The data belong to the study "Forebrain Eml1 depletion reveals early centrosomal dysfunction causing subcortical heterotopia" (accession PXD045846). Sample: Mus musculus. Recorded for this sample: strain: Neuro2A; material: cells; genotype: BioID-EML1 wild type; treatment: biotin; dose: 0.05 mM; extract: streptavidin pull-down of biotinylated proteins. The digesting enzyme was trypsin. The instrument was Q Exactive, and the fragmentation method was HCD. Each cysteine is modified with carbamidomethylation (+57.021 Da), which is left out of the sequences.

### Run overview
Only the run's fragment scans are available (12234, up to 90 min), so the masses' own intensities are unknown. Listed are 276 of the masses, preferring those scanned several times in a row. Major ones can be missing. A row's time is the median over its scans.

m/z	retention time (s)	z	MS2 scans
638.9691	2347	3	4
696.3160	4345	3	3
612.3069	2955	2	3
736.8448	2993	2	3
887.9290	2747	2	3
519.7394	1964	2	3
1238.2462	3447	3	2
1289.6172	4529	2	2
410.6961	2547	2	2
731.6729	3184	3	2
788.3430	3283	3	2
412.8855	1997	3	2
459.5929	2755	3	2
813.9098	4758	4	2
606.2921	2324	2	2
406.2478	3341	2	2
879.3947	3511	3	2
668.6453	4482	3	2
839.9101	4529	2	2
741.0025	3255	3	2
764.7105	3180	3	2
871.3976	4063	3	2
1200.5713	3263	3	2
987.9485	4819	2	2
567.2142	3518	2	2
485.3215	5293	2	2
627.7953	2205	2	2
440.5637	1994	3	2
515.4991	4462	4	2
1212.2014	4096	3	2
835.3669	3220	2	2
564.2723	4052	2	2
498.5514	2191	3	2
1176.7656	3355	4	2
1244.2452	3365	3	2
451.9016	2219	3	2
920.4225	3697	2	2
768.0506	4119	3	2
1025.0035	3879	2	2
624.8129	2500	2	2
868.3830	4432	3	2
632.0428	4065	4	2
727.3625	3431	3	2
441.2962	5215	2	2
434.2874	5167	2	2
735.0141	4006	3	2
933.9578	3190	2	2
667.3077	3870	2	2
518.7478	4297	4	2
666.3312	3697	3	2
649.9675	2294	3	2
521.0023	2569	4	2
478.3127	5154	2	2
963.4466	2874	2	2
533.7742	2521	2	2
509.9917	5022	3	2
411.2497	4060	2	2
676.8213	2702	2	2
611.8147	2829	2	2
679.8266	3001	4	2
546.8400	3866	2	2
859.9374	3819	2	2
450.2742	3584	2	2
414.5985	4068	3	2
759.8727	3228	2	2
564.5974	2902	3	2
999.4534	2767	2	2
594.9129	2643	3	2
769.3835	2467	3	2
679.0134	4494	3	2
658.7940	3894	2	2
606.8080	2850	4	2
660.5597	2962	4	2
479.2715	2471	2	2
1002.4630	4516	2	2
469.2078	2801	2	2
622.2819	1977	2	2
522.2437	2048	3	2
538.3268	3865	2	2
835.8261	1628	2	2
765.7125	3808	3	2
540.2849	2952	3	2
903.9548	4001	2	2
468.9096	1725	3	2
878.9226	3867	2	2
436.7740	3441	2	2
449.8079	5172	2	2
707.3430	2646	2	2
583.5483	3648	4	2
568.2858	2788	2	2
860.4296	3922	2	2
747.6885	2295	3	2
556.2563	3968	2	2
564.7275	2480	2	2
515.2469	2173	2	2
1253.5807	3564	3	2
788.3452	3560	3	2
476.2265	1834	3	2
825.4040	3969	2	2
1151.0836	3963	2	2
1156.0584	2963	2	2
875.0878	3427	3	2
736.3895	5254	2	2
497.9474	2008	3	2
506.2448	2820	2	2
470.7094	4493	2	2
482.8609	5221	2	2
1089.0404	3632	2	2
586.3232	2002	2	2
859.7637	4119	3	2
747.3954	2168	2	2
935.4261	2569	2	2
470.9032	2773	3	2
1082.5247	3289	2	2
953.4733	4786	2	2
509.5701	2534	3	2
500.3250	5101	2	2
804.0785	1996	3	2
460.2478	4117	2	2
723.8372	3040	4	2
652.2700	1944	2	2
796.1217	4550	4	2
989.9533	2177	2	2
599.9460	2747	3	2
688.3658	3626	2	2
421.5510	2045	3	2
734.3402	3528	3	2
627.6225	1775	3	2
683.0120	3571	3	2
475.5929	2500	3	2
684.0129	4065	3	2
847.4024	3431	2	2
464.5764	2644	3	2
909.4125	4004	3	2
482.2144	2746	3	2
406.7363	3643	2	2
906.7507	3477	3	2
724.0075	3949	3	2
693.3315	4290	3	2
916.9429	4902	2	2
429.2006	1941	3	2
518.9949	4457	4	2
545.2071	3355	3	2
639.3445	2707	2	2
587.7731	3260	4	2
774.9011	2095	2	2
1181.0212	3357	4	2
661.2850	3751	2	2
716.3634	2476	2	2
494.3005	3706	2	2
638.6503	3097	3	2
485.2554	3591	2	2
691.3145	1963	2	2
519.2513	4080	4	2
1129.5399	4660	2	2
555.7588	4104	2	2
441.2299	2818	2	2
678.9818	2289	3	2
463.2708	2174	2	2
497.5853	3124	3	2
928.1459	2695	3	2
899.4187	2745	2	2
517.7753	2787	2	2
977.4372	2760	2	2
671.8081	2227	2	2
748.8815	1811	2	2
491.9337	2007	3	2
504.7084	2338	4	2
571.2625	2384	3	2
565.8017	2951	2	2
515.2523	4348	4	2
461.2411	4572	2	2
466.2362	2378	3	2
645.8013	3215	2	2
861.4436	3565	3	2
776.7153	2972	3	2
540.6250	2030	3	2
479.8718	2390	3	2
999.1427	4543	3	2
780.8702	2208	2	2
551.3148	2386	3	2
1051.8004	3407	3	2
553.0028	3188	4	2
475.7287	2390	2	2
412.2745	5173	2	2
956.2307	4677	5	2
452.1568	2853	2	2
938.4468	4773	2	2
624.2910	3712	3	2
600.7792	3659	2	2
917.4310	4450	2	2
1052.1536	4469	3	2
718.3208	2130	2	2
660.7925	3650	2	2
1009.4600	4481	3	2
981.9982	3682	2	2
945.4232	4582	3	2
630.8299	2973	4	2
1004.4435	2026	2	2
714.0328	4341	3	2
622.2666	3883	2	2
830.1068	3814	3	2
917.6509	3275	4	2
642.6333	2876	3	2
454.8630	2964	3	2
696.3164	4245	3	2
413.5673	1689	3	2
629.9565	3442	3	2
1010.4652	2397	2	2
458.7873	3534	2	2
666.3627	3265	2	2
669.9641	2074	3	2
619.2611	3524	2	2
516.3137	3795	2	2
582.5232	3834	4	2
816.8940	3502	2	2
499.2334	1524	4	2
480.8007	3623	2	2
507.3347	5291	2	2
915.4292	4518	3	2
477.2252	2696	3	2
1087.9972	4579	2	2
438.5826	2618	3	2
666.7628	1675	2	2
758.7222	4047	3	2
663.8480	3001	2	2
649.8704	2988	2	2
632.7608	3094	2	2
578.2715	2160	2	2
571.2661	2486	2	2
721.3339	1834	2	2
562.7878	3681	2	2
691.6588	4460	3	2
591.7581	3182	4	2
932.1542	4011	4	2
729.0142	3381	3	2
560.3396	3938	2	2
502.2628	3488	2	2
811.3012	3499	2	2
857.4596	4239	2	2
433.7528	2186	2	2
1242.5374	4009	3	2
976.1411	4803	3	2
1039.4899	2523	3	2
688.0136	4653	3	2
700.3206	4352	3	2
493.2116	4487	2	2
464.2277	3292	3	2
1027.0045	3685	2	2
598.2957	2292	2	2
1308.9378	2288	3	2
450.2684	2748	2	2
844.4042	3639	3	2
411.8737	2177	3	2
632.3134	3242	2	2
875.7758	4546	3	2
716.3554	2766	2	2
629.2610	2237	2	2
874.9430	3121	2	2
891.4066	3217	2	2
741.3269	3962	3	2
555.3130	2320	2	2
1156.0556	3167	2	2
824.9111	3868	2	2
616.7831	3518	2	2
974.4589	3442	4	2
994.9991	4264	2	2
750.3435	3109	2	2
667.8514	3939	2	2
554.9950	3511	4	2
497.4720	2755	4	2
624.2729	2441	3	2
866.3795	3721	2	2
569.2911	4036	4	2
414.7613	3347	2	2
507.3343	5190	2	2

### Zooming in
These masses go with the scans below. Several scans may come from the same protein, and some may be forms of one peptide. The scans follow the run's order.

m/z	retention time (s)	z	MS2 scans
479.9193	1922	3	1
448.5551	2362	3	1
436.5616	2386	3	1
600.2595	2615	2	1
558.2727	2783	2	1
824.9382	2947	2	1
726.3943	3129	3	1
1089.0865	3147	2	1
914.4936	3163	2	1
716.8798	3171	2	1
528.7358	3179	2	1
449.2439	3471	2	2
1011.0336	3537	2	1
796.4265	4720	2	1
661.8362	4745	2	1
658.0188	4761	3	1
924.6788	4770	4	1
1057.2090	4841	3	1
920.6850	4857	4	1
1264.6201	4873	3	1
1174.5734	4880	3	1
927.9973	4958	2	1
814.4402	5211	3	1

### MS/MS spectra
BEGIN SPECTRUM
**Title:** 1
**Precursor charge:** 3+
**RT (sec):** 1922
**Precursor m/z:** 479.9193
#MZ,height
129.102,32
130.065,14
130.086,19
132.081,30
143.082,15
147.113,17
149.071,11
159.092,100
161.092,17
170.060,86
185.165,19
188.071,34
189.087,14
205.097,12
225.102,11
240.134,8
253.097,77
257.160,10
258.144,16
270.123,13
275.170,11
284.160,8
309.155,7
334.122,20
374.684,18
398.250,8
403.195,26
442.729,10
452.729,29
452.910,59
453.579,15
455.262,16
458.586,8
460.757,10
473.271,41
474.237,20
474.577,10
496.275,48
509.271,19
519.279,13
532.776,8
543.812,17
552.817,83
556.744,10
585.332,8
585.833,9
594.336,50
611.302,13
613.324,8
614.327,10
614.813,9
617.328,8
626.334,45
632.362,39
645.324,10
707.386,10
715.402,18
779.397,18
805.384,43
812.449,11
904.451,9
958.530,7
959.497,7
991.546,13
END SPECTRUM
Leading candidate: WM[+15.9949]LAGRPHPTQK
Confidence: high
Protein: Acetyl-CoA carboxylase 1 (Acaca, Q5SWU9)
Annotated peaks: 147.113 -> y1+, 275.170 -> y2+, 473.271 -> y4+, 707.386 -> y6+, 460.757 -> y8++, 991.546 -> y9+, 496.275 -> y9++, 552.817 -> y10++, 626.334 -> y11++, 334.122 -> b2+, 129.102 -> y1-H2O+, 130.086 -> y1-NH3+, 257.160 -> y2-H2O+, 258.144 -> y2-NH3+, 455.262 -> y4-H2O+, 543.812 -> y10-H2O++, 594.336 -> y11-CH4SO++, 617.328 -> y11-H2O++, 270.123 -> b2-CH4SO+, 458.586 -> precursor-CH4SO+++, 398.250 -> internal LAGR, 159.092 -> immonium W

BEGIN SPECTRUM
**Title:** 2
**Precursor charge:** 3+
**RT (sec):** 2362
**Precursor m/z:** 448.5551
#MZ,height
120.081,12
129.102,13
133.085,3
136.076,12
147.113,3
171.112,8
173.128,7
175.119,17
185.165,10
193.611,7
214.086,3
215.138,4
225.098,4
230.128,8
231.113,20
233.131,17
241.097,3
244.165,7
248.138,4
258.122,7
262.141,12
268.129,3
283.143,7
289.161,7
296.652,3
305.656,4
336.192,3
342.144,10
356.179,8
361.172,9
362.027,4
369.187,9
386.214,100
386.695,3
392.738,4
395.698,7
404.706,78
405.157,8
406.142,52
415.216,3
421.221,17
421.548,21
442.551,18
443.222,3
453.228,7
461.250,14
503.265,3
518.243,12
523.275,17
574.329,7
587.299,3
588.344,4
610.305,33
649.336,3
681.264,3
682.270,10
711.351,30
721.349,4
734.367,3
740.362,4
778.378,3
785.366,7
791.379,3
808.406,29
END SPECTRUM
Leading candidate: QFM[+15.9949]LPTSHPNR
Confidence: high
Protein: Acetyl-CoA carboxylase 1 (Acaca, Q5SWU9)
Annotated peaks: 175.119 -> y1+, 289.161 -> y2+, 386.214 -> y3+, 193.611 -> y3++, 523.275 -> y4+, 262.141 -> y4++, 610.305 -> y5+, 305.656 -> y5++, 711.351 -> y6+, 356.179 -> y6++, 808.406 -> y7+, 404.706 -> y7++, 461.250 -> y8++, 369.187 -> y3-NH3+, 296.652 -> y5-H2O++, 791.379 -> y7-NH3+, 395.698 -> y7-H2O++, 258.122 -> b2-H2O+, 405.157 -> b3-H2O+, 406.142 -> b3-NH3+, 518.243 -> b4-H2O+, 248.138 -> a2+, 442.551 -> precursor-H2O+++, 225.098 -> internal SH, 120.081 -> immonium F

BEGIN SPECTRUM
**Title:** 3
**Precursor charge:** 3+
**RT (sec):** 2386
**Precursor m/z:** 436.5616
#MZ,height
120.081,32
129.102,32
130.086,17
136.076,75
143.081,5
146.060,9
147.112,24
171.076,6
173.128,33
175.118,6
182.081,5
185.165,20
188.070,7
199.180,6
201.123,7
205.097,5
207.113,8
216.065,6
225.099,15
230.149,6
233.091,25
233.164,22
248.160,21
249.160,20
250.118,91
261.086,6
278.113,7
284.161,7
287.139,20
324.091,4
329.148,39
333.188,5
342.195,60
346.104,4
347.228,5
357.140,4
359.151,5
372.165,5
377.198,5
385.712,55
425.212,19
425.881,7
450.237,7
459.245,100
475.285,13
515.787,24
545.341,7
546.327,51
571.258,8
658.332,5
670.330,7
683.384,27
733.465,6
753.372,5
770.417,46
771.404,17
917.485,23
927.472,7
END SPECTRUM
Leading candidate: NYIFSHAQVTK
Confidence: high
Protein: Acetyl-CoA carboxylase 1 (Acaca, Q5SWU9)
Annotated peaks: 147.112 -> y1+, 248.160 -> y2+, 347.228 -> y3+, 475.285 -> y4+, 546.327 -> y5+, 683.384 -> y6+, 342.195 -> y6++, 770.417 -> y7+, 385.712 -> y7++, 917.485 -> y8+, 459.245 -> y8++, 515.787 -> y9++, 278.113 -> b2+, 129.102 -> y1-H2O+, 130.086 -> y1-NH3+, 230.149 -> y2-H2O+, 333.188 -> y6-H2O++, 377.198 -> y7-NH3++, 450.237 -> y8-H2O++, 261.086 -> b2-NH3+, 250.118 -> a2+, 173.128 -> internal VT-CO, 201.123 -> internal VT, 225.099 -> internal SH, 372.165 -> internal FSH, 120.081 -> immonium F, 136.076 -> immonium Y

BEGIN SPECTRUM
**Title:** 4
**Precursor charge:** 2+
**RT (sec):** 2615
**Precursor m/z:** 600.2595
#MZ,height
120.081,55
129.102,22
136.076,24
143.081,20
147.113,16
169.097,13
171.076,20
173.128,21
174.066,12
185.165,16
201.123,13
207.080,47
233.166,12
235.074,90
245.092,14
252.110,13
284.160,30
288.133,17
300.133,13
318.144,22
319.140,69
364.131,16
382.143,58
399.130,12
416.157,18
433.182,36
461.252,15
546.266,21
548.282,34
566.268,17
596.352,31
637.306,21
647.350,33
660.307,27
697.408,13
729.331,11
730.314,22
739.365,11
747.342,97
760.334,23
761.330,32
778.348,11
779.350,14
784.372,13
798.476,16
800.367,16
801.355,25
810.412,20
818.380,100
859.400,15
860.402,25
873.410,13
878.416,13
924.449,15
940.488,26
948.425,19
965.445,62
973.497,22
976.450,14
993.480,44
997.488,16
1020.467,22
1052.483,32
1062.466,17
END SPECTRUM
Leading candidate: M[+15.9949]SFASNLNHY
Confidence: high
Protein: Acetyl-CoA carboxylase 1 (Acaca, Q5SWU9)
Annotated peaks: 319.140 -> y2+, 433.182 -> y3+, 546.266 -> y4+, 660.307 -> y5+, 747.342 -> y6+, 818.380 -> y7+, 965.445 -> y8+, 1052.483 -> y9+, 235.074 -> b2+, 382.143 -> b3+, 416.157 -> y3-NH3+, 729.331 -> y6-H2O+, 730.314 -> y6-NH3+, 800.367 -> y7-H2O+, 801.355 -> y7-NH3+, 948.425 -> y8-NH3+, 171.076 -> b2-CH4SO+, 318.144 -> b3-CH4SO+, 364.131 -> b3-H2O+, 207.080 -> a2+, 252.110 -> internal NH, 120.081 -> immonium F, 136.076 -> immonium Y

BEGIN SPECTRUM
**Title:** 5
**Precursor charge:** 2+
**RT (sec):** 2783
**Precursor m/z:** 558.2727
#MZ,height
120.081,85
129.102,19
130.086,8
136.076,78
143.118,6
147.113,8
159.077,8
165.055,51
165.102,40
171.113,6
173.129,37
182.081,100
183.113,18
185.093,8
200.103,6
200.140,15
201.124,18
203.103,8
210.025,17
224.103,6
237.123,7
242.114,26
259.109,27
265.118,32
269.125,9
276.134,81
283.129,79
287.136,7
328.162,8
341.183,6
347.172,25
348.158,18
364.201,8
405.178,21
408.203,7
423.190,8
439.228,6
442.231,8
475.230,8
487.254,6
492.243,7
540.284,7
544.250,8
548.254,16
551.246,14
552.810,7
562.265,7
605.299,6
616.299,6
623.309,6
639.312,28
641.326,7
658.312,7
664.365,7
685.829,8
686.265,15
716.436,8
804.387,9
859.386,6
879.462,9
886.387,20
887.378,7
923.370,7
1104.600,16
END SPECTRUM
Leading candidate: FQAQSLGTTY
Confidence: high
Protein: Acetyl-CoA carboxylase 1 (Acaca, Q5SWU9) (or a close relative)
Annotated peaks: 182.081 -> y1+, 283.129 -> y2+, 276.134 -> b2+, 347.172 -> b3+, 475.230 -> b4+, 562.265 -> b5+, 265.118 -> y2-H2O+, 423.190 -> y4-H2O+, 623.309 -> y6-H2O+, 259.109 -> b2-NH3+, 544.250 -> b5-H2O+, 143.118 -> internal LG-CO, 159.077 -> internal GT, 171.113 -> internal LG, 173.129 -> internal SL-CO, 183.113 -> internal SL-H2O, 185.093 -> internal TT-H2O, 200.103 -> internal QA, 201.124 -> internal SL, 203.103 -> internal TT, 269.125 -> internal AQS-H2O, 287.136 -> internal AQS, 328.162 -> internal QAQ, 120.081 -> immonium F, 136.076 -> immonium Y

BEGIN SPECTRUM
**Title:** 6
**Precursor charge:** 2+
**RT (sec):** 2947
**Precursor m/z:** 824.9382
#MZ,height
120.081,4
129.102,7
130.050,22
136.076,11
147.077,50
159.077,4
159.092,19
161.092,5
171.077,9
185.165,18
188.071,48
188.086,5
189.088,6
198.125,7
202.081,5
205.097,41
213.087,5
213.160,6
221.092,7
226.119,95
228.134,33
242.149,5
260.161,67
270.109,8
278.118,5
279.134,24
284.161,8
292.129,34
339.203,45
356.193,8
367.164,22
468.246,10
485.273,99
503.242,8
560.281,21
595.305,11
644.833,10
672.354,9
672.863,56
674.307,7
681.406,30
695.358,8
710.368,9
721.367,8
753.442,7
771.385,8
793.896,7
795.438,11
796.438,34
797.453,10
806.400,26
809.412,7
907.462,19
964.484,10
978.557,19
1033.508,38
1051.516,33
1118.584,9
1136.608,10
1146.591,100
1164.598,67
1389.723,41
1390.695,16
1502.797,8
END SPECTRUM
Leading candidate: VQQAELHTGSLPQIQ
Confidence: high
Protein: Acetyl-CoA carboxylase 1 (Acaca, Q5SWU9)
Annotated peaks: 147.077 -> y1+, 260.161 -> y2+, 485.273 -> y4+, 228.134 -> b2+, 356.193 -> b3+, 907.462 -> b8+, 964.484 -> b9+, 1051.516 -> b10+, 1164.598 -> b11+, 1389.723 -> b13+, 695.358 -> b13++, 1502.797 -> b14+, 130.050 -> y1-NH3+, 242.149 -> y2-H2O+, 468.246 -> y4-NH3+, 1033.508 -> b10-H2O+, 1146.591 -> b11-H2O+, 1136.608 -> a11+, 159.077 -> internal TG, 198.125 -> internal PQ-CO, 226.119 -> internal PQ, 339.203 -> internal LPQ

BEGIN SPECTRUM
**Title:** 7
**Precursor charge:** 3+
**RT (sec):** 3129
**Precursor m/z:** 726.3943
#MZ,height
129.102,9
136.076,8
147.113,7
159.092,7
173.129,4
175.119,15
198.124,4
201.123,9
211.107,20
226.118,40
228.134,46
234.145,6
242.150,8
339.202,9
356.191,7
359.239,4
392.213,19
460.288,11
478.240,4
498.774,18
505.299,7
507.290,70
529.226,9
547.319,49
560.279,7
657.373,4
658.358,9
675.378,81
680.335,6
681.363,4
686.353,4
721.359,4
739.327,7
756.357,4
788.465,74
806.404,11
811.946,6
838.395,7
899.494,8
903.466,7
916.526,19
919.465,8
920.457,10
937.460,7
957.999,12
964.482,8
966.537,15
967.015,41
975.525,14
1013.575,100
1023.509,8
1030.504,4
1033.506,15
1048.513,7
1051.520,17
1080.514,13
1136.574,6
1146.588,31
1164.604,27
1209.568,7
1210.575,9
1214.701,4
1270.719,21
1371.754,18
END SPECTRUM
Relative to scan 6, this peptide measures about 528.30 Da heavier. Recurring here: scan 6's b2+, b3+, b9+, b10+ and b11+. Moved by the same mass: scan 6's y1+ to 675.378 (y6+ here), y2+ to 788.465 (y7+ here), y4+ to 1013.575 (y9+ here).
Leading candidate: VQQAELHTGSLPQIQSTALR
Confidence: high
Protein: Acetyl-CoA carboxylase 1 (Acaca, Q5SWU9)
Annotated peaks: 175.119 -> y1+, 359.239 -> y3+, 460.288 -> y4+, 547.319 -> y5+, 675.378 -> y6+, 788.465 -> y7+, 916.526 -> y8+, 1013.575 -> y9+, 507.290 -> y9++, 1270.719 -> y12+, 1371.754 -> y13+, 975.525 -> y18++, 228.134 -> b2+, 356.191 -> b3+, 806.404 -> b7+, 964.482 -> b9+, 1051.520 -> b10+, 1164.604 -> b11+, 657.373 -> y6-H2O+, 658.358 -> y6-NH3+, 899.494 -> y8-NH3+, 498.774 -> y9-NH3++, 967.015 -> y18-NH3++, 211.107 -> b2-NH3+, 1033.506 -> b10-H2O+, 1146.588 -> b11-H2O+, 686.353 -> b13-H2O++, 173.129 -> internal SL-CO, 198.124 -> internal PQ-CO, 201.123 -> internal SL, 226.118 -> internal PQ, 242.150 -> internal QI, 339.202 -> internal LPQ

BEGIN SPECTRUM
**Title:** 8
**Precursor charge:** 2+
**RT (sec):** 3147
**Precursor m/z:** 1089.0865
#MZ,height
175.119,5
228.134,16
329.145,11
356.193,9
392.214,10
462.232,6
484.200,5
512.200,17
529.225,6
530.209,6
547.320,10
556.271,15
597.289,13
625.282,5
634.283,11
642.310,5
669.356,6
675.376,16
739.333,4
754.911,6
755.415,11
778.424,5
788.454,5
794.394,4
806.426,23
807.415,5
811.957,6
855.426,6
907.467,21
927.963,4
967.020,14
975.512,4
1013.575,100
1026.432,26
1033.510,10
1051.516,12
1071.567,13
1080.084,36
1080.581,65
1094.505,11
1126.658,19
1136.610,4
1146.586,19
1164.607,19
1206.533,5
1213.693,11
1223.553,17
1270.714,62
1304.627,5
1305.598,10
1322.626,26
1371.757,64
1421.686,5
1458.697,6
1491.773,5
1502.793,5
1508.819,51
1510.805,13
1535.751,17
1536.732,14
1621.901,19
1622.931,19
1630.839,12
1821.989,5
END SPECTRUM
Same neutral mass as scan 7, in a different charge state and at about the same time. The peaks in common include scan 7's y1+, y5+, y6+, y7+, y9+, y12+, y13+ and y18++.
Leading candidate: VQQAELHTGSLPQIQSTALR
Confidence: high
Protein: Acetyl-CoA carboxylase 1 (Acaca, Q5SWU9)
Annotated peaks: 175.119 -> y1+, 547.320 -> y5+, 675.376 -> y6+, 788.454 -> y7+, 1013.575 -> y9+, 1126.658 -> y10+, 1213.693 -> y11+, 1270.714 -> y12+, 1371.757 -> y13+, 1508.819 -> y14+, 754.911 -> y14++, 1621.901 -> y15+, 1821.989 -> y17+, 975.512 -> y18++, 228.134 -> b2+, 356.193 -> b3+, 556.271 -> b5+, 669.356 -> b6+, 806.426 -> b7+, 907.467 -> b8+, 1051.516 -> b10+, 1164.607 -> b11+, 1502.793 -> b14+, 1630.839 -> b15+, 1491.773 -> y14-NH3+, 967.020 -> y18-NH3++, 1033.510 -> b10-H2O+, 1146.586 -> b11-H2O+, 807.415 -> b15-NH3++, 778.424 -> a7+, 1136.610 -> a11+, 1080.084 -> precursor-H2O++, 1080.581 -> precursor-NH3++, 329.145 -> internal QAE, 755.415 -> y14++ isotope

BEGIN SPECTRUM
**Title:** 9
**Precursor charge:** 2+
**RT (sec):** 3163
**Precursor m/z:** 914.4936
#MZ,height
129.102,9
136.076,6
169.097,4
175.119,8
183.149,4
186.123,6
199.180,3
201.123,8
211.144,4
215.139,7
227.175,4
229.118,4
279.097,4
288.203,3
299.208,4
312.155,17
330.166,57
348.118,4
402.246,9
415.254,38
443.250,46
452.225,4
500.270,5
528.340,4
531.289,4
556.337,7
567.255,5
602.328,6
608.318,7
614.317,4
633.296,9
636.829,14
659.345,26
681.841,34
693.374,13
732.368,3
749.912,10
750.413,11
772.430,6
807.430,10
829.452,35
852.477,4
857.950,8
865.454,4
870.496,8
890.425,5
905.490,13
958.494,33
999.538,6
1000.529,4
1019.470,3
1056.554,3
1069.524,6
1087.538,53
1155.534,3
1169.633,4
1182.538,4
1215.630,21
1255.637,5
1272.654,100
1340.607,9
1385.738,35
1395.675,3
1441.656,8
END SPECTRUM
Leading candidate: ITDIIGKEEGLGAENLR
Confidence: high
Protein: Acetyl-CoA carboxylase 1 (Acaca, Q5SWU9)
Annotated peaks: 175.119 -> y1+, 288.203 -> y2+, 402.246 -> y3+, 531.289 -> y4+, 602.328 -> y5+, 659.345 -> y6+, 772.430 -> y7+, 829.452 -> y8+, 958.494 -> y9+, 1087.538 -> y10+, 1215.630 -> y11+, 608.318 -> y11++, 1272.654 -> y12+, 636.829 -> y12++, 1385.738 -> y13+, 693.374 -> y13++, 749.912 -> y14++, 807.430 -> y15++, 857.950 -> y16++, 215.139 -> b2+, 330.166 -> b3+, 443.250 -> b4+, 556.337 -> b5+, 870.496 -> b8+, 999.538 -> b9+, 500.270 -> b9++, 1056.554 -> b10+, 1169.633 -> b11+, 1069.524 -> y10-H2O+, 1255.637 -> y12-NH3+, 312.155 -> b3-H2O+, 852.477 -> b8-H2O+, 415.254 -> a4+, 528.340 -> a5+, 905.490 -> precursor-H2O++, 186.123 -> internal GK, 199.180 -> internal II-CO, 201.123 -> internal DI-CO, 227.175 -> internal II, 229.118 -> internal DI, 299.208 -> internal IGK, 750.413 -> y14++ isotope

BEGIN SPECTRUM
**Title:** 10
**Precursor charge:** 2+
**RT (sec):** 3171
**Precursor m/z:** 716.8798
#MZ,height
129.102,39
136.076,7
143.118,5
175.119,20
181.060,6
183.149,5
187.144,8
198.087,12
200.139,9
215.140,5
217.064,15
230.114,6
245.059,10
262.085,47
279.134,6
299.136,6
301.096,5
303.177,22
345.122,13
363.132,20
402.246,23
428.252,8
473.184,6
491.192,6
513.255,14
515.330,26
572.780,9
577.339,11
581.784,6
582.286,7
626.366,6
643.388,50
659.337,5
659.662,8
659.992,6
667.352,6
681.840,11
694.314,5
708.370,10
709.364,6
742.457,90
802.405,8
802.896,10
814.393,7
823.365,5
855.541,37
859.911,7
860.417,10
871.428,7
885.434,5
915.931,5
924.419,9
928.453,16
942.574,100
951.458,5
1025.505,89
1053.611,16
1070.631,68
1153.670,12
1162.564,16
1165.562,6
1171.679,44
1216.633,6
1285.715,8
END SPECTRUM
Leading candidate: M[+15.9949]NTQSIVQLVQR
Confidence: high
Protein: Acetyl-CoA carboxylase 1 (Acaca, Q5SWU9) (or a close relative)
Annotated peaks: 175.119 -> y1+, 303.177 -> y2+, 402.246 -> y3+, 515.330 -> y4+, 643.388 -> y5+, 742.457 -> y6+, 855.541 -> y7+, 942.574 -> y8+, 1070.631 -> y9+, 1171.679 -> y10+, 1285.715 -> y11+, 262.085 -> b2+, 363.132 -> b3+, 491.192 -> b4+, 626.366 -> y5-NH3+, 1053.611 -> y9-NH3+, 1153.670 -> y10-H2O+, 577.339 -> y10-H2O++, 198.087 -> b2-CH4SO+, 245.059 -> b2-NH3+, 299.136 -> b3-CH4SO+, 345.122 -> b3-H2O+, 473.184 -> b4-H2O+, 708.370 -> precursor-NH3++, 230.114 -> internal TQ, 428.252 -> internal QSIV

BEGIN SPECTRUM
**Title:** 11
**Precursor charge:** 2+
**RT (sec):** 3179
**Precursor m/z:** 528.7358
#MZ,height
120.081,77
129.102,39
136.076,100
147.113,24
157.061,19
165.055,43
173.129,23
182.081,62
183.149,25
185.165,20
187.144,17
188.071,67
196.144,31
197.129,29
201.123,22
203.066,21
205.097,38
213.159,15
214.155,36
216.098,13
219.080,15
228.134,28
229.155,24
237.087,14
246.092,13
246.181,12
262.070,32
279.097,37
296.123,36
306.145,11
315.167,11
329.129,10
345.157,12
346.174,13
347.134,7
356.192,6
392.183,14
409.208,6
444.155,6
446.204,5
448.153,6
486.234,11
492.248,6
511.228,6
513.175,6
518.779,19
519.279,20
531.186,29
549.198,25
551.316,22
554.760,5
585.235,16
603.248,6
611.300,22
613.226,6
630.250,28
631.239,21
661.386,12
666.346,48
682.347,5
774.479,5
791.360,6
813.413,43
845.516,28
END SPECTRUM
Leading candidate: SDMNTVLNY
Confidence: high
Protein: Acetyl-CoA carboxylase 1 (Acaca, Q5SWU9)
Annotated peaks: 182.081 -> y1+, 296.123 -> y2+, 409.208 -> y3+, 203.066 -> b2+, 448.153 -> b4+, 549.198 -> b5+, 279.097 -> y2-NH3+, 392.183 -> y3-NH3+, 531.186 -> b5-H2O+, 630.250 -> b6-H2O+, 631.239 -> b6-NH3+, 315.167 -> internal NTV, 446.204 -> internal MNTV, 136.076 -> immonium Y

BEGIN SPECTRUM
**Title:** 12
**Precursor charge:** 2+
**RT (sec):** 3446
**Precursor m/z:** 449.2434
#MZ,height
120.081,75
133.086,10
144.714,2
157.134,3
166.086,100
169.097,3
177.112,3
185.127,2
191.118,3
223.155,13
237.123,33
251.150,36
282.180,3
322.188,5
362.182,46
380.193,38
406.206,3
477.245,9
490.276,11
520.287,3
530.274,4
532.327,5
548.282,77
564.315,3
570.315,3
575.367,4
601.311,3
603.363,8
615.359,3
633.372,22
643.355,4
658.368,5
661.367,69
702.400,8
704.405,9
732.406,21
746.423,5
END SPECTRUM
Leading candidate: HLEPALAF
Confidence: high
Protein: Acetyl-CoA carboxylase 1 (Acaca, Q5SWU9) (or a close relative)
Annotated peaks: 166.086 -> y1+, 237.123 -> y2+, 251.150 -> b2+, 380.193 -> b3+, 477.245 -> b4+, 548.282 -> b5+, 661.367 -> b6+, 732.406 -> b7+, 362.182 -> b3-H2O+, 530.274 -> b5-H2O+, 643.355 -> b6-H2O+, 223.155 -> a2+, 520.287 -> a5+, 633.372 -> a6+, 704.405 -> a7+, 157.134 -> internal AL-CO, 169.097 -> internal PA, 185.127 -> internal AL, 282.180 -> internal PAL, 120.081 -> immonium F

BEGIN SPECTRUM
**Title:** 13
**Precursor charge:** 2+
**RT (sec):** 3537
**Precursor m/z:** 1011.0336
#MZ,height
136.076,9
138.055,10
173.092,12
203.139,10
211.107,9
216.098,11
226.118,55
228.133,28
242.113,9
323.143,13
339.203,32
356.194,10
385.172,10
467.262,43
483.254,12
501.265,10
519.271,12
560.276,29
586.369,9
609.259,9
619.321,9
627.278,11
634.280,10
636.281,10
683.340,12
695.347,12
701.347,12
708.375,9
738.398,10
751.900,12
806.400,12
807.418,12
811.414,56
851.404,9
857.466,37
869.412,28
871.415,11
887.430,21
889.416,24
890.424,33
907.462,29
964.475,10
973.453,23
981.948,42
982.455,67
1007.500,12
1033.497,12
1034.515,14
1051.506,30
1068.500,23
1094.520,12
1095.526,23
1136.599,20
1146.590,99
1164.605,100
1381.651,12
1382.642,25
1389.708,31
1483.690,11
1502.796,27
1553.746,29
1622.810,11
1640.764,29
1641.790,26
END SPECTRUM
Relative to scan 8, this peptide measures about 156.11 Da lighter. Recurring here: scan 8's b2+, b3+, b8+, b10+, b11+ and b14+. Shifted by that mass: scan 8's y6+ to 519.271 (y5+ here), y9+ to 857.466 (y8+ here).
Leading candidate: VQQAELHTGSLPQIQSTAL
Confidence: high
Protein: Acetyl-CoA carboxylase 1 (Acaca, Q5SWU9)
Annotated peaks: 203.139 -> y2+, 519.271 -> y5+, 857.466 -> y8+, 228.133 -> b2+, 356.194 -> b3+, 806.400 -> b7+, 907.462 -> b8+, 964.475 -> b9+, 1051.506 -> b10+, 1164.605 -> b11+, 1389.708 -> b13+, 695.347 -> b13++, 1502.796 -> b14+, 751.900 -> b14++, 501.265 -> y5-H2O+, 211.107 -> b2-NH3+, 890.424 -> b8-NH3+, 1033.497 -> b10-H2O+, 1146.590 -> b11-H2O+, 807.418 -> b15-NH3++, 1136.599 -> a11+, 339.203 -> internal LPQ, 467.262 -> internal PQIQ

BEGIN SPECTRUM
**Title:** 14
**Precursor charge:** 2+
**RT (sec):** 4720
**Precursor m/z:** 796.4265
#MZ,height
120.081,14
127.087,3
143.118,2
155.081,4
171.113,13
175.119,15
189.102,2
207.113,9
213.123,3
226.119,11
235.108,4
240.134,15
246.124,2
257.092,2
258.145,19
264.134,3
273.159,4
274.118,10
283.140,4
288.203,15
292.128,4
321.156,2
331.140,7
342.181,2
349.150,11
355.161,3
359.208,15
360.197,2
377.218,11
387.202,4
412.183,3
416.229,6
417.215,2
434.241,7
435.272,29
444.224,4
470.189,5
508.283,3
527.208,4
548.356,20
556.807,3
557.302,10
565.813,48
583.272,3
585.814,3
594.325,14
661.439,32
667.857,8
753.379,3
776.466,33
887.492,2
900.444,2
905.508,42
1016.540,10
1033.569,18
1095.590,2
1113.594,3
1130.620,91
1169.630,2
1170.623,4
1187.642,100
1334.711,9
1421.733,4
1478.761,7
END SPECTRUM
Leading candidate: IGSFGPQEDLLFLR
Confidence: high
Protein: Acetyl-CoA carboxylase 1 (Acaca, Q5SWU9)
Annotated peaks: 175.119 -> y1+, 288.203 -> y2+, 435.272 -> y3+, 548.356 -> y4+, 661.439 -> y5+, 776.466 -> y6+, 905.508 -> y7+, 1033.569 -> y8+, 1130.620 -> y9+, 565.813 -> y9++, 1187.642 -> y10+, 594.325 -> y10++, 1334.711 -> y11+, 667.857 -> y11++, 1421.733 -> y12+, 1478.761 -> y13+, 171.113 -> b2+, 258.145 -> b3+, 887.492 -> y7-H2O+, 1016.540 -> y8-NH3+, 508.283 -> y8-H2O++, 1113.594 -> y9-NH3+, 556.807 -> y9-H2O++, 557.302 -> y9-NH3++, 1169.630 -> y10-H2O+, 1170.623 -> y10-NH3+, 585.814 -> y10-NH3++, 240.134 -> b3-H2O+, 387.202 -> b4-H2O+, 444.224 -> b5-H2O+, 143.118 -> a2+, 127.087 -> internal GP-CO, 155.081 -> internal GP, 207.113 -> internal SF-CO, 226.119 -> internal PQ, 235.108 -> internal SF, 274.118 -> internal GSF-H2O, 283.140 -> internal GPQ, 292.128 -> internal GSF, 349.150 -> internal GSFG, 355.161 -> internal PQE, 412.183 -> internal GPQE, 470.189 -> internal PQED, 583.272 -> internal PQEDL, 120.081 -> immonium F

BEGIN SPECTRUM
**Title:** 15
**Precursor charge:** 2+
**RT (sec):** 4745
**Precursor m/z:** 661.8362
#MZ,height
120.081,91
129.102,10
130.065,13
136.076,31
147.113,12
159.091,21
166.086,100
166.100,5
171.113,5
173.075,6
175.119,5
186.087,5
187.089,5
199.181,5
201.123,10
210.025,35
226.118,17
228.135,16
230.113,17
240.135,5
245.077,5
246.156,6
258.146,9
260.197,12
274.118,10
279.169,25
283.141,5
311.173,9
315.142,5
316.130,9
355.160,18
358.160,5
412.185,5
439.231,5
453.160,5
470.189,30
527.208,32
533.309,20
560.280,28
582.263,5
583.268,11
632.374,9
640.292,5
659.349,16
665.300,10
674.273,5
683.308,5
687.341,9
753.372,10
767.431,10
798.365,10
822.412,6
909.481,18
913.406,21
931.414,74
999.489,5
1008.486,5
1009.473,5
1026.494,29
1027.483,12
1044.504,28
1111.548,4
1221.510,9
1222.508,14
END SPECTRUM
Relative to scan 14, this peptide measures about 269.18 Da lighter. Recurring here: that scan's b2+ and b3+. Moved by the same mass: scan 14's y3+ to 166.086 (y1+ here), y4+ to 279.169 (y2+ here).
Leading candidate: IGSFGPQEDLLF
Confidence: high
Protein: Acetyl-CoA carboxylase 1 (Acaca, Q5SWU9)
Annotated peaks: 166.086 -> y1+, 279.169 -> y2+, 171.113 -> b2+, 258.146 -> b3+, 687.341 -> b7+, 931.414 -> b9+, 1044.504 -> b10+, 240.135 -> b3-H2O+, 798.365 -> b8-H2O+, 913.406 -> b9-H2O+, 1026.494 -> b10-H2O+, 1027.483 -> b10-NH3+, 659.349 -> a7+, 226.118 -> internal PQ, 245.077 -> internal ED, 283.141 -> internal GPQ, 355.160 -> internal PQE, 358.160 -> internal EDL, 412.185 -> internal GPQE, 470.189 -> internal PQED, 583.268 -> internal PQEDL, 120.081 -> immonium F

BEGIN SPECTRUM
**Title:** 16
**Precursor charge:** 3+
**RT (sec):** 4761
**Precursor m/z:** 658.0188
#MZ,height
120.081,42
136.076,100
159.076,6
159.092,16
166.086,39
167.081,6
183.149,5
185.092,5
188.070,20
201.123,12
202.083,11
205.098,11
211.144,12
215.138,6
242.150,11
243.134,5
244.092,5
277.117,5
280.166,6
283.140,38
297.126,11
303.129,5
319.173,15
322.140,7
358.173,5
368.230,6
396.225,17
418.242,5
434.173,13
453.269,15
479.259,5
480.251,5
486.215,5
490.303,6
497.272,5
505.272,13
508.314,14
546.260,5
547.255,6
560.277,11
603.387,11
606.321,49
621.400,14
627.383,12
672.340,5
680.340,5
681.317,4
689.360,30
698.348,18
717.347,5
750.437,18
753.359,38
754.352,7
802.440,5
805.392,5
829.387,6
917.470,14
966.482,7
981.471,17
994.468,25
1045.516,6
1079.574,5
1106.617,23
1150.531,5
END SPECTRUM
Leading candidate: PSLPLLELQDIM[+15.9949]TSVSGR
Confidence: high
Protein: Acetyl-CoA carboxylase 1 (Acaca, Q5SWU9)
Annotated peaks: 319.173 -> y3+, 418.242 -> y4+, 505.272 -> y5+, 606.321 -> y6+, 753.359 -> y7+, 981.471 -> y9+, 185.092 -> b2+, 508.314 -> b5+, 621.400 -> b6+, 750.437 -> b7+, 1106.617 -> b10+, 689.360 -> y7-CH4SO+, 802.440 -> y8-CH4SO+, 917.470 -> y9-CH4SO+, 546.260 -> y10-H2O++, 167.081 -> b2-H2O+, 280.166 -> b3-H2O+, 490.303 -> b5-H2O+, 603.387 -> b6-H2O+, 453.269 -> internal PLLE

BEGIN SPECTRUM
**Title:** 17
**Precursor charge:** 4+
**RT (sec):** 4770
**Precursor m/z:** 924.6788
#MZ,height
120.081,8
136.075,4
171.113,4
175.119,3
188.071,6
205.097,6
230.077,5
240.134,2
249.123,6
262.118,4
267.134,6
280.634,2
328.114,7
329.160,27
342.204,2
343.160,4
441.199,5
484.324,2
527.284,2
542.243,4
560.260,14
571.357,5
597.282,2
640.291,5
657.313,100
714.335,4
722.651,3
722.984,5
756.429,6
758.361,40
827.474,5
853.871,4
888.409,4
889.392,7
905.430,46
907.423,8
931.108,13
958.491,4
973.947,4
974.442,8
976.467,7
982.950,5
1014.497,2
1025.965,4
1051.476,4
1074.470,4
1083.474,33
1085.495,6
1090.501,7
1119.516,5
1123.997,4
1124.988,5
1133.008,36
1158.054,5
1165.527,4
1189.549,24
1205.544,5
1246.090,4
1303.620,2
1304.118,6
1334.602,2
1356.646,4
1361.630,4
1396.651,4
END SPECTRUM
Leading candidate: MSFASNLNHYGM[+15.9949]THVASVSDVLLDNAFTPPCQR
Confidence: low
Other candidates: M[+15.9949]SFASNLNHYGMTHVASVSDVLLDNAFTPPCQR, very low
These differ only in where the modification sits.
Protein: Acetyl-CoA carboxylase 1 (Acaca, Q5SWU9)
Annotated peaks, taking the likeliest candidate: 175.119 -> y1+, 560.260 -> y4+, 280.634 -> y4++, 657.313 -> y5+, 329.160 -> y5++, 758.361 -> y6+, 905.430 -> y7+, 976.467 -> y8+, 1090.501 -> y9+, 1205.544 -> y10+, 853.871 -> b15++, 889.392 -> b16++, 1025.965 -> b19++, 1083.474 -> b20++, 722.651 -> b20+++, 1133.008 -> b21++, 1189.549 -> b22++, 1246.090 -> b23++, 907.423 -> b25+++, 640.291 -> y5-NH3+, 888.409 -> y7-NH3+, 1074.470 -> b20-H2O++, 1123.997 -> b21-H2O++, 171.113 -> internal VA, 230.077 -> internal DN, 249.123 -> internal FT, 342.204 -> internal LLD, 343.160 -> internal LDN, 120.081 -> immonium F, 136.075 -> immonium Y, 722.984 -> b20+++ isotope

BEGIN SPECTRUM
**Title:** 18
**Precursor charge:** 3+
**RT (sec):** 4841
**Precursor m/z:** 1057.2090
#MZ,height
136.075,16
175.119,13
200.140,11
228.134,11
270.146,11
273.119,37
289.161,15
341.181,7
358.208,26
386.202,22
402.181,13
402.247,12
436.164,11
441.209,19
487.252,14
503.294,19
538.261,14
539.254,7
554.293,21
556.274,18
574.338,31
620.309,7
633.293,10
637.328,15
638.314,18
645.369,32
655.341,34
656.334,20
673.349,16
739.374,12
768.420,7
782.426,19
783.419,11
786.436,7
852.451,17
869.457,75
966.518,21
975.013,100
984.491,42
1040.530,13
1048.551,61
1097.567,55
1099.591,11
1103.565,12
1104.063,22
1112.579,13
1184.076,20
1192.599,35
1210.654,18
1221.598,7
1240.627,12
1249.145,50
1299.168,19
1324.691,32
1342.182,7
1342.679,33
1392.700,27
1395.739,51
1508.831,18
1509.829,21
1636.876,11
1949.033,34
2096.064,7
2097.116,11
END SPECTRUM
Leading candidate: ASNITSVLCQFPSQQIANILDSHAATLNR
Confidence: high
Protein: Acetyl-CoA carboxylase 1 (Acaca, Q5SWU9)
Annotated peaks: 175.119 -> y1+, 289.161 -> y2+, 402.247 -> y3+, 503.294 -> y4+, 574.338 -> y5+, 645.369 -> y6+, 782.426 -> y7+, 869.457 -> y8+, 984.491 -> y9+, 1097.567 -> y10+, 1210.654 -> y11+, 1324.691 -> y12+, 1395.739 -> y13+, 1508.831 -> y14+, 1636.876 -> y15+, 1949.033 -> y18+, 975.013 -> y18++, 2096.064 -> y19+, 1048.551 -> y19++, 1112.579 -> y20++, 1192.599 -> y21++, 1249.145 -> y22++, 1342.182 -> y24++, 1392.700 -> y25++, 273.119 -> b3+, 386.202 -> b4+, 487.252 -> b5+, 673.349 -> b7+, 786.436 -> b8+, 1221.598 -> b11+, 1103.565 -> y20-H2O++, 1104.063 -> y20-NH3++, 1184.076 -> y21-NH3++, 1240.627 -> y22-NH3++, 556.274 -> b6-H2O+, 655.341 -> b7-H2O+, 656.334 -> b7-NH3+, 768.420 -> b8-H2O+, 358.208 -> a4+, 200.140 -> internal NI-CO, 228.134 -> internal NI, 402.181 -> internal LCQ, 436.164 -> internal CQF, 441.209 -> internal PSQQ, 554.293 -> internal PSQQI, 1509.829 -> y14+ isotope

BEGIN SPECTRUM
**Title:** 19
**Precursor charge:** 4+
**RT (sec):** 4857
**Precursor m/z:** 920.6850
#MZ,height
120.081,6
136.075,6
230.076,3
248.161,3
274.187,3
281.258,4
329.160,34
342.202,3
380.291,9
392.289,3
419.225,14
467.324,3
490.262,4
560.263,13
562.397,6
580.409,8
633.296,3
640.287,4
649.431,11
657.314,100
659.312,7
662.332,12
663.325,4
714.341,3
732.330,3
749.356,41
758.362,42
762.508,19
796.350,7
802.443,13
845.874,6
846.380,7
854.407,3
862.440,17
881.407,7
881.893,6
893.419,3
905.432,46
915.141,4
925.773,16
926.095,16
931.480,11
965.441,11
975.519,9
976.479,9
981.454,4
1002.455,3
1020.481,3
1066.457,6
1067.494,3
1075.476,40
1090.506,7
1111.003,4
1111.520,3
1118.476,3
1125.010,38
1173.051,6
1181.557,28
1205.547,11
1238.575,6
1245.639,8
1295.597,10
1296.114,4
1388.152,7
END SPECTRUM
Leading candidate: MSFASNLNHYGMTHVASVSDVLLDNAFTPPCQR
Confidence: fairly high
Protein: Acetyl-CoA carboxylase 1 (Acaca, Q5SWU9)
Annotated peaks: 560.263 -> y4+, 657.314 -> y5+, 329.160 -> y5++, 758.362 -> y6+, 905.432 -> y7+, 976.479 -> y8+, 1090.506 -> y9+, 1205.547 -> y10+, 893.419 -> y24+++, 1002.455 -> b9+, 796.350 -> b14++, 845.874 -> b15++, 881.407 -> b16++, 1075.476 -> b20++, 1125.010 -> b21++, 1181.557 -> b22++, 1295.597 -> b24++, 1388.152 -> b26++, 925.773 -> b26+++, 640.287 -> y5-NH3+, 965.441 -> b18-H2O++, 1066.457 -> b20-H2O++, 1173.051 -> b22-NH3++, 230.076 -> internal DN, 342.202 -> internal LLD, 120.081 -> immonium F, 136.075 -> immonium Y, 846.380 -> b15++ isotope

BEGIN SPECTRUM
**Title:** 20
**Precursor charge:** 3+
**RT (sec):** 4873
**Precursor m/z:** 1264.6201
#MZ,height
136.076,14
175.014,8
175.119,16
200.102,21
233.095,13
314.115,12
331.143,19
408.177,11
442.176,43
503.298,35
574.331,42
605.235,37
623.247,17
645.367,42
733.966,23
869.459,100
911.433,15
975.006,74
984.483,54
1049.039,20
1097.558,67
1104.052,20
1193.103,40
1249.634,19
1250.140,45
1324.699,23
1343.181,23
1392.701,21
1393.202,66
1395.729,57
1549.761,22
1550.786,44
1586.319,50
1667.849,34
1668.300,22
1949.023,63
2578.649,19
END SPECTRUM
Against scan 18, the neutral mass is about 622.23 Da heavier. Shared peaks include scan 18's y8+, y9+, y10+, y12+, y13+, y18+, y18++ and y25++.
Leading candidate: EMAQYASNITSVLCQFPSQQIANILDSHAATLNR
Confidence: fairly high
Protein: Acetyl-CoA carboxylase 1 (Acaca, Q5SWU9)
Annotated peaks: 175.119 -> y1+, 503.298 -> y4+, 574.331 -> y5+, 645.367 -> y6+, 869.459 -> y8+, 984.483 -> y9+, 1097.558 -> y10+, 1324.699 -> y12+, 1395.729 -> y13+, 1949.023 -> y18+, 975.006 -> y18++, 1392.701 -> y25++, 1549.761 -> y28++, 623.247 -> b5+, 1104.052 -> y20-NH3++, 314.115 -> b3-H2O+, 442.176 -> b4-H2O+, 605.235 -> b5-H2O+, 233.095 -> a2+, 200.102 -> internal AQ, 331.143 -> internal MAQ, 136.076 -> immonium Y, 1393.202 -> y25++ isotope

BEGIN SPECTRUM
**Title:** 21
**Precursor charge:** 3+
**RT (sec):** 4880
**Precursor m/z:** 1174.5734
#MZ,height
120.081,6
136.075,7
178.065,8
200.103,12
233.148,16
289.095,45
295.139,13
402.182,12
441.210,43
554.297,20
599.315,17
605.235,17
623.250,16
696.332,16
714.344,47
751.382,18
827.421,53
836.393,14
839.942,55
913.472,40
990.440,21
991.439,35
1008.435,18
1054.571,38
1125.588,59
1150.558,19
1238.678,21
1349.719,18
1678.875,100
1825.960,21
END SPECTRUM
Compared with scan 20, the neutral mass is about 270.14 Da lighter. Recurring here: scan 20's b5+. Moved by the same mass: that scan's y8+ to 599.315 (y6+ here), y9+ to 714.344 (y7+ here), y10+ to 827.421 (y8+ here), y12+ to 1054.571 (y10+ here), y13+ to 1125.588 (y11+ here).
Leading candidate: EMAQYASNITSVLCQFPSQQIANILDSHAATL
Confidence: fairly high
Protein: Acetyl-CoA carboxylase 1 (Acaca, Q5SWU9)
Annotated peaks: 233.148 -> y2+, 599.315 -> y6+, 714.344 -> y7+, 827.421 -> y8+, 1054.571 -> y10+, 1125.588 -> y11+, 1238.678 -> y12+, 1678.875 -> y16+, 839.942 -> y16++, 1825.960 -> y17+, 913.472 -> y17++, 623.250 -> b5+, 1008.435 -> b9+, 696.332 -> y7-H2O+, 554.297 -> y11-H2O++, 1349.719 -> y13-NH3+, 605.235 -> b5-H2O+, 990.440 -> b9-H2O+, 200.103 -> internal AQ, 289.095 -> internal CQ, 402.182 -> internal LCQ, 441.210 -> internal PSQQ, 120.081 -> immonium F, 136.075 -> immonium Y

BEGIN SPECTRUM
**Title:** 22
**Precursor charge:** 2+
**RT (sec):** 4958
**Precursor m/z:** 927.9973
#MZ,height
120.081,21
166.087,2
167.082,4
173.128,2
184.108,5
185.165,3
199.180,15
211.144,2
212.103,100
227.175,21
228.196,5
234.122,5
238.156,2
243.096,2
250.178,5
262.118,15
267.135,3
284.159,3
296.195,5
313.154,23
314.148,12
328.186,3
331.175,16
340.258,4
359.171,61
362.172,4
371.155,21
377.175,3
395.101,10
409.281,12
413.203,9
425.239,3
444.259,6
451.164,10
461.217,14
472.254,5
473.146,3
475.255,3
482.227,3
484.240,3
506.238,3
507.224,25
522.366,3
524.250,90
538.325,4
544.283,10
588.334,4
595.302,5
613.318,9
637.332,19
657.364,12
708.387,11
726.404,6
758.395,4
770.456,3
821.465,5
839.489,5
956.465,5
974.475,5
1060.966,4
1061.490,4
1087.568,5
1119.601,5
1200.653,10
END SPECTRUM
Leading candidate: LILSETSIFDVLPNFF
Confidence: fairly high
Protein: Acetyl-CoA carboxylase 1 (Acaca, Q5SWU9)
Annotated peaks: 166.087 -> y1+, 313.154 -> y2+, 524.250 -> y4+, 637.332 -> y5+, 227.175 -> b2+, 340.258 -> b3+, 1119.601 -> b10+, 506.238 -> y4-H2O+, 507.224 -> y4-NH3+, 409.281 -> b4-H2O+, 538.325 -> b5-H2O+, 726.404 -> b7-H2O+, 839.489 -> b8-H2O+, 1200.653 -> b11-H2O+, 199.180 -> a2+, 328.186 -> internal DVL, 359.171 -> internal PNF, 362.172 -> internal FDV, 425.239 -> internal DVLP, 472.254 -> internal LPNF, 475.255 -> internal IFDV, 120.081 -> immonium F

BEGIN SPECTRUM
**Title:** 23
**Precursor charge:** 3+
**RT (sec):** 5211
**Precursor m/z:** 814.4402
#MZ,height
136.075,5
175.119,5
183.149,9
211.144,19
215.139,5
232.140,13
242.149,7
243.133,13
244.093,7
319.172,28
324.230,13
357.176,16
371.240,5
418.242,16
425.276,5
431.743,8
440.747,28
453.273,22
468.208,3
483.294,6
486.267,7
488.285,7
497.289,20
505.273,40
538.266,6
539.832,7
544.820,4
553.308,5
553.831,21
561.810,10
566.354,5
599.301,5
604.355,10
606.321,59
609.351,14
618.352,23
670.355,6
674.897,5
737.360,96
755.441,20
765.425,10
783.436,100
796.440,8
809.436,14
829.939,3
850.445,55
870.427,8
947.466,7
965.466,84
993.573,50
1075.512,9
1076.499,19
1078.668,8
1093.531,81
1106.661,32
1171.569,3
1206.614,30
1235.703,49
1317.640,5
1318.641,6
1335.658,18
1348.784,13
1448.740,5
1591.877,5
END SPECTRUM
Against scan 16, this peptide measures about 469.26 Da heavier. Recurring here: scan 16's y3+, y4+, y5+ and y6+.
Leading candidate: TLRDPSLPLLELQDIMTSVSGR
Confidence: high
Protein: Acetyl-CoA carboxylase 1 (Acaca, Q5SWU9)
Annotated peaks: 175.119 -> y1+, 232.140 -> y2+, 319.172 -> y3+, 418.242 -> y4+, 505.273 -> y5+, 606.321 -> y6+, 737.360 -> y7+, 850.445 -> y8+, 965.466 -> y9+, 1093.531 -> y10+, 1206.614 -> y11+, 1335.658 -> y12+, 1448.740 -> y13+, 829.939 -> y15++, 215.139 -> b2+, 371.240 -> b3+, 486.267 -> b4+, 670.355 -> b6+, 783.436 -> b7+, 440.747 -> b8++, 993.573 -> b9+, 497.289 -> b9++, 1106.661 -> b10+, 553.831 -> b10++, 1235.703 -> b11+, 618.352 -> b11++, 1348.784 -> b12+, 674.897 -> b12++, 1591.877 -> b14+, 796.440 -> b14++, 947.466 -> y9-H2O+, 1075.512 -> y10-H2O+, 1076.499 -> y10-NH3+, 538.266 -> y10-H2O++, 1317.640 -> y12-H2O+, 1318.641 -> y12-NH3+, 765.425 -> b7-H2O+, 431.743 -> b8-H2O++, 488.285 -> b9-H2O++, 609.351 -> b11-H2O++, 755.441 -> a7+, 1078.668 -> a10+, 183.149 -> internal LP-CO, 211.144 -> internal LP, 242.149 -> internal LQ, 243.133 -> internal LE, 244.093 -> internal QD, 324.230 -> internal LPL, 357.176 -> internal LQD, 453.273 -> internal PLLE, 566.354 -> internal PLLEL

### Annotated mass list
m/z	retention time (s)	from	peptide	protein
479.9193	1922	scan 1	WM[+15.9949]LAGRPHPTQK	Acaca
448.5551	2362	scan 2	QFM[+15.9949]LPTSHPNR	Acaca
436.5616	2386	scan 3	NYIFSHAQVTK	Acaca
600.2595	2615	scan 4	M[+15.9949]SFASNLNHY	Acaca
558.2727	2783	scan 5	FQAQSLGTTY	Acaca (or a close relative)
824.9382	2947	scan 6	VQQAELHTGSLPQIQ	Acaca
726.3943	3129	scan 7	VQQAELHTGSLPQIQSTALR	Acaca
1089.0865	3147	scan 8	VQQAELHTGSLPQIQSTALR	Acaca
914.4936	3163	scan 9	ITDIIGKEEGLGAENLR	Acaca
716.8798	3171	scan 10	M[+15.9949]NTQSIVQLVQR	Acaca (or a close relative)
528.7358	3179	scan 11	SDMNTVLNY	Acaca
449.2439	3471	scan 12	HLEPALAF	Acaca (or a close relative)
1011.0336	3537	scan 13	VQQAELHTGSLPQIQSTAL	Acaca
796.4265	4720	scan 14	IGSFGPQEDLLFLR	Acaca
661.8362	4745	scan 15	IGSFGPQEDLLF	Acaca
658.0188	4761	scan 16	PSLPLLELQDIM[+15.9949]TSVSGR	Acaca
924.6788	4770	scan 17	MSFASNLNHYGM[+15.9949]THVASVSDVLLDNAFTPPCQR (site uncertain)	Acaca
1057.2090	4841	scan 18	ASNITSVLCQFPSQQIANILDSHAATLNR	Acaca
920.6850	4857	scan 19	MSFASNLNHYGMTHVASVSDVLLDNAFTPPCQR	Acaca
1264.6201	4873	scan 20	EMAQYASNITSVLCQFPSQQIANILDSHAATLNR	Acaca
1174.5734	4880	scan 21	EMAQYASNITSVLCQFPSQQIANILDSHAATL	Acaca
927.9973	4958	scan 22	LILSETSIFDVLPNFF	Acaca
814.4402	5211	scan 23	TLRDPSLPLLELQDIMTSVSGR	Acaca

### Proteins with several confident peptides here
- Scans 1, 2, 3, 4, 5, 6, 7, 8, 9, 10, 11, 12, 13, 14, 15, 16, 17, 18, 19, 20, 21, 22 and 23: 21 peptides of Acetyl-CoA carboxylase 1 (Acaca, Q5SWU9). These scans cover residues 825-844, 887-908, 920-953, 962-973, 1018-1035, 1122-1137, 1180-1190, 1199-1231, 1371-1378, 1587-1596, 1687-1700, 1781-1797 and 1935-1946 of its 2345 residues. 3 of the peptides could also come from a close relative.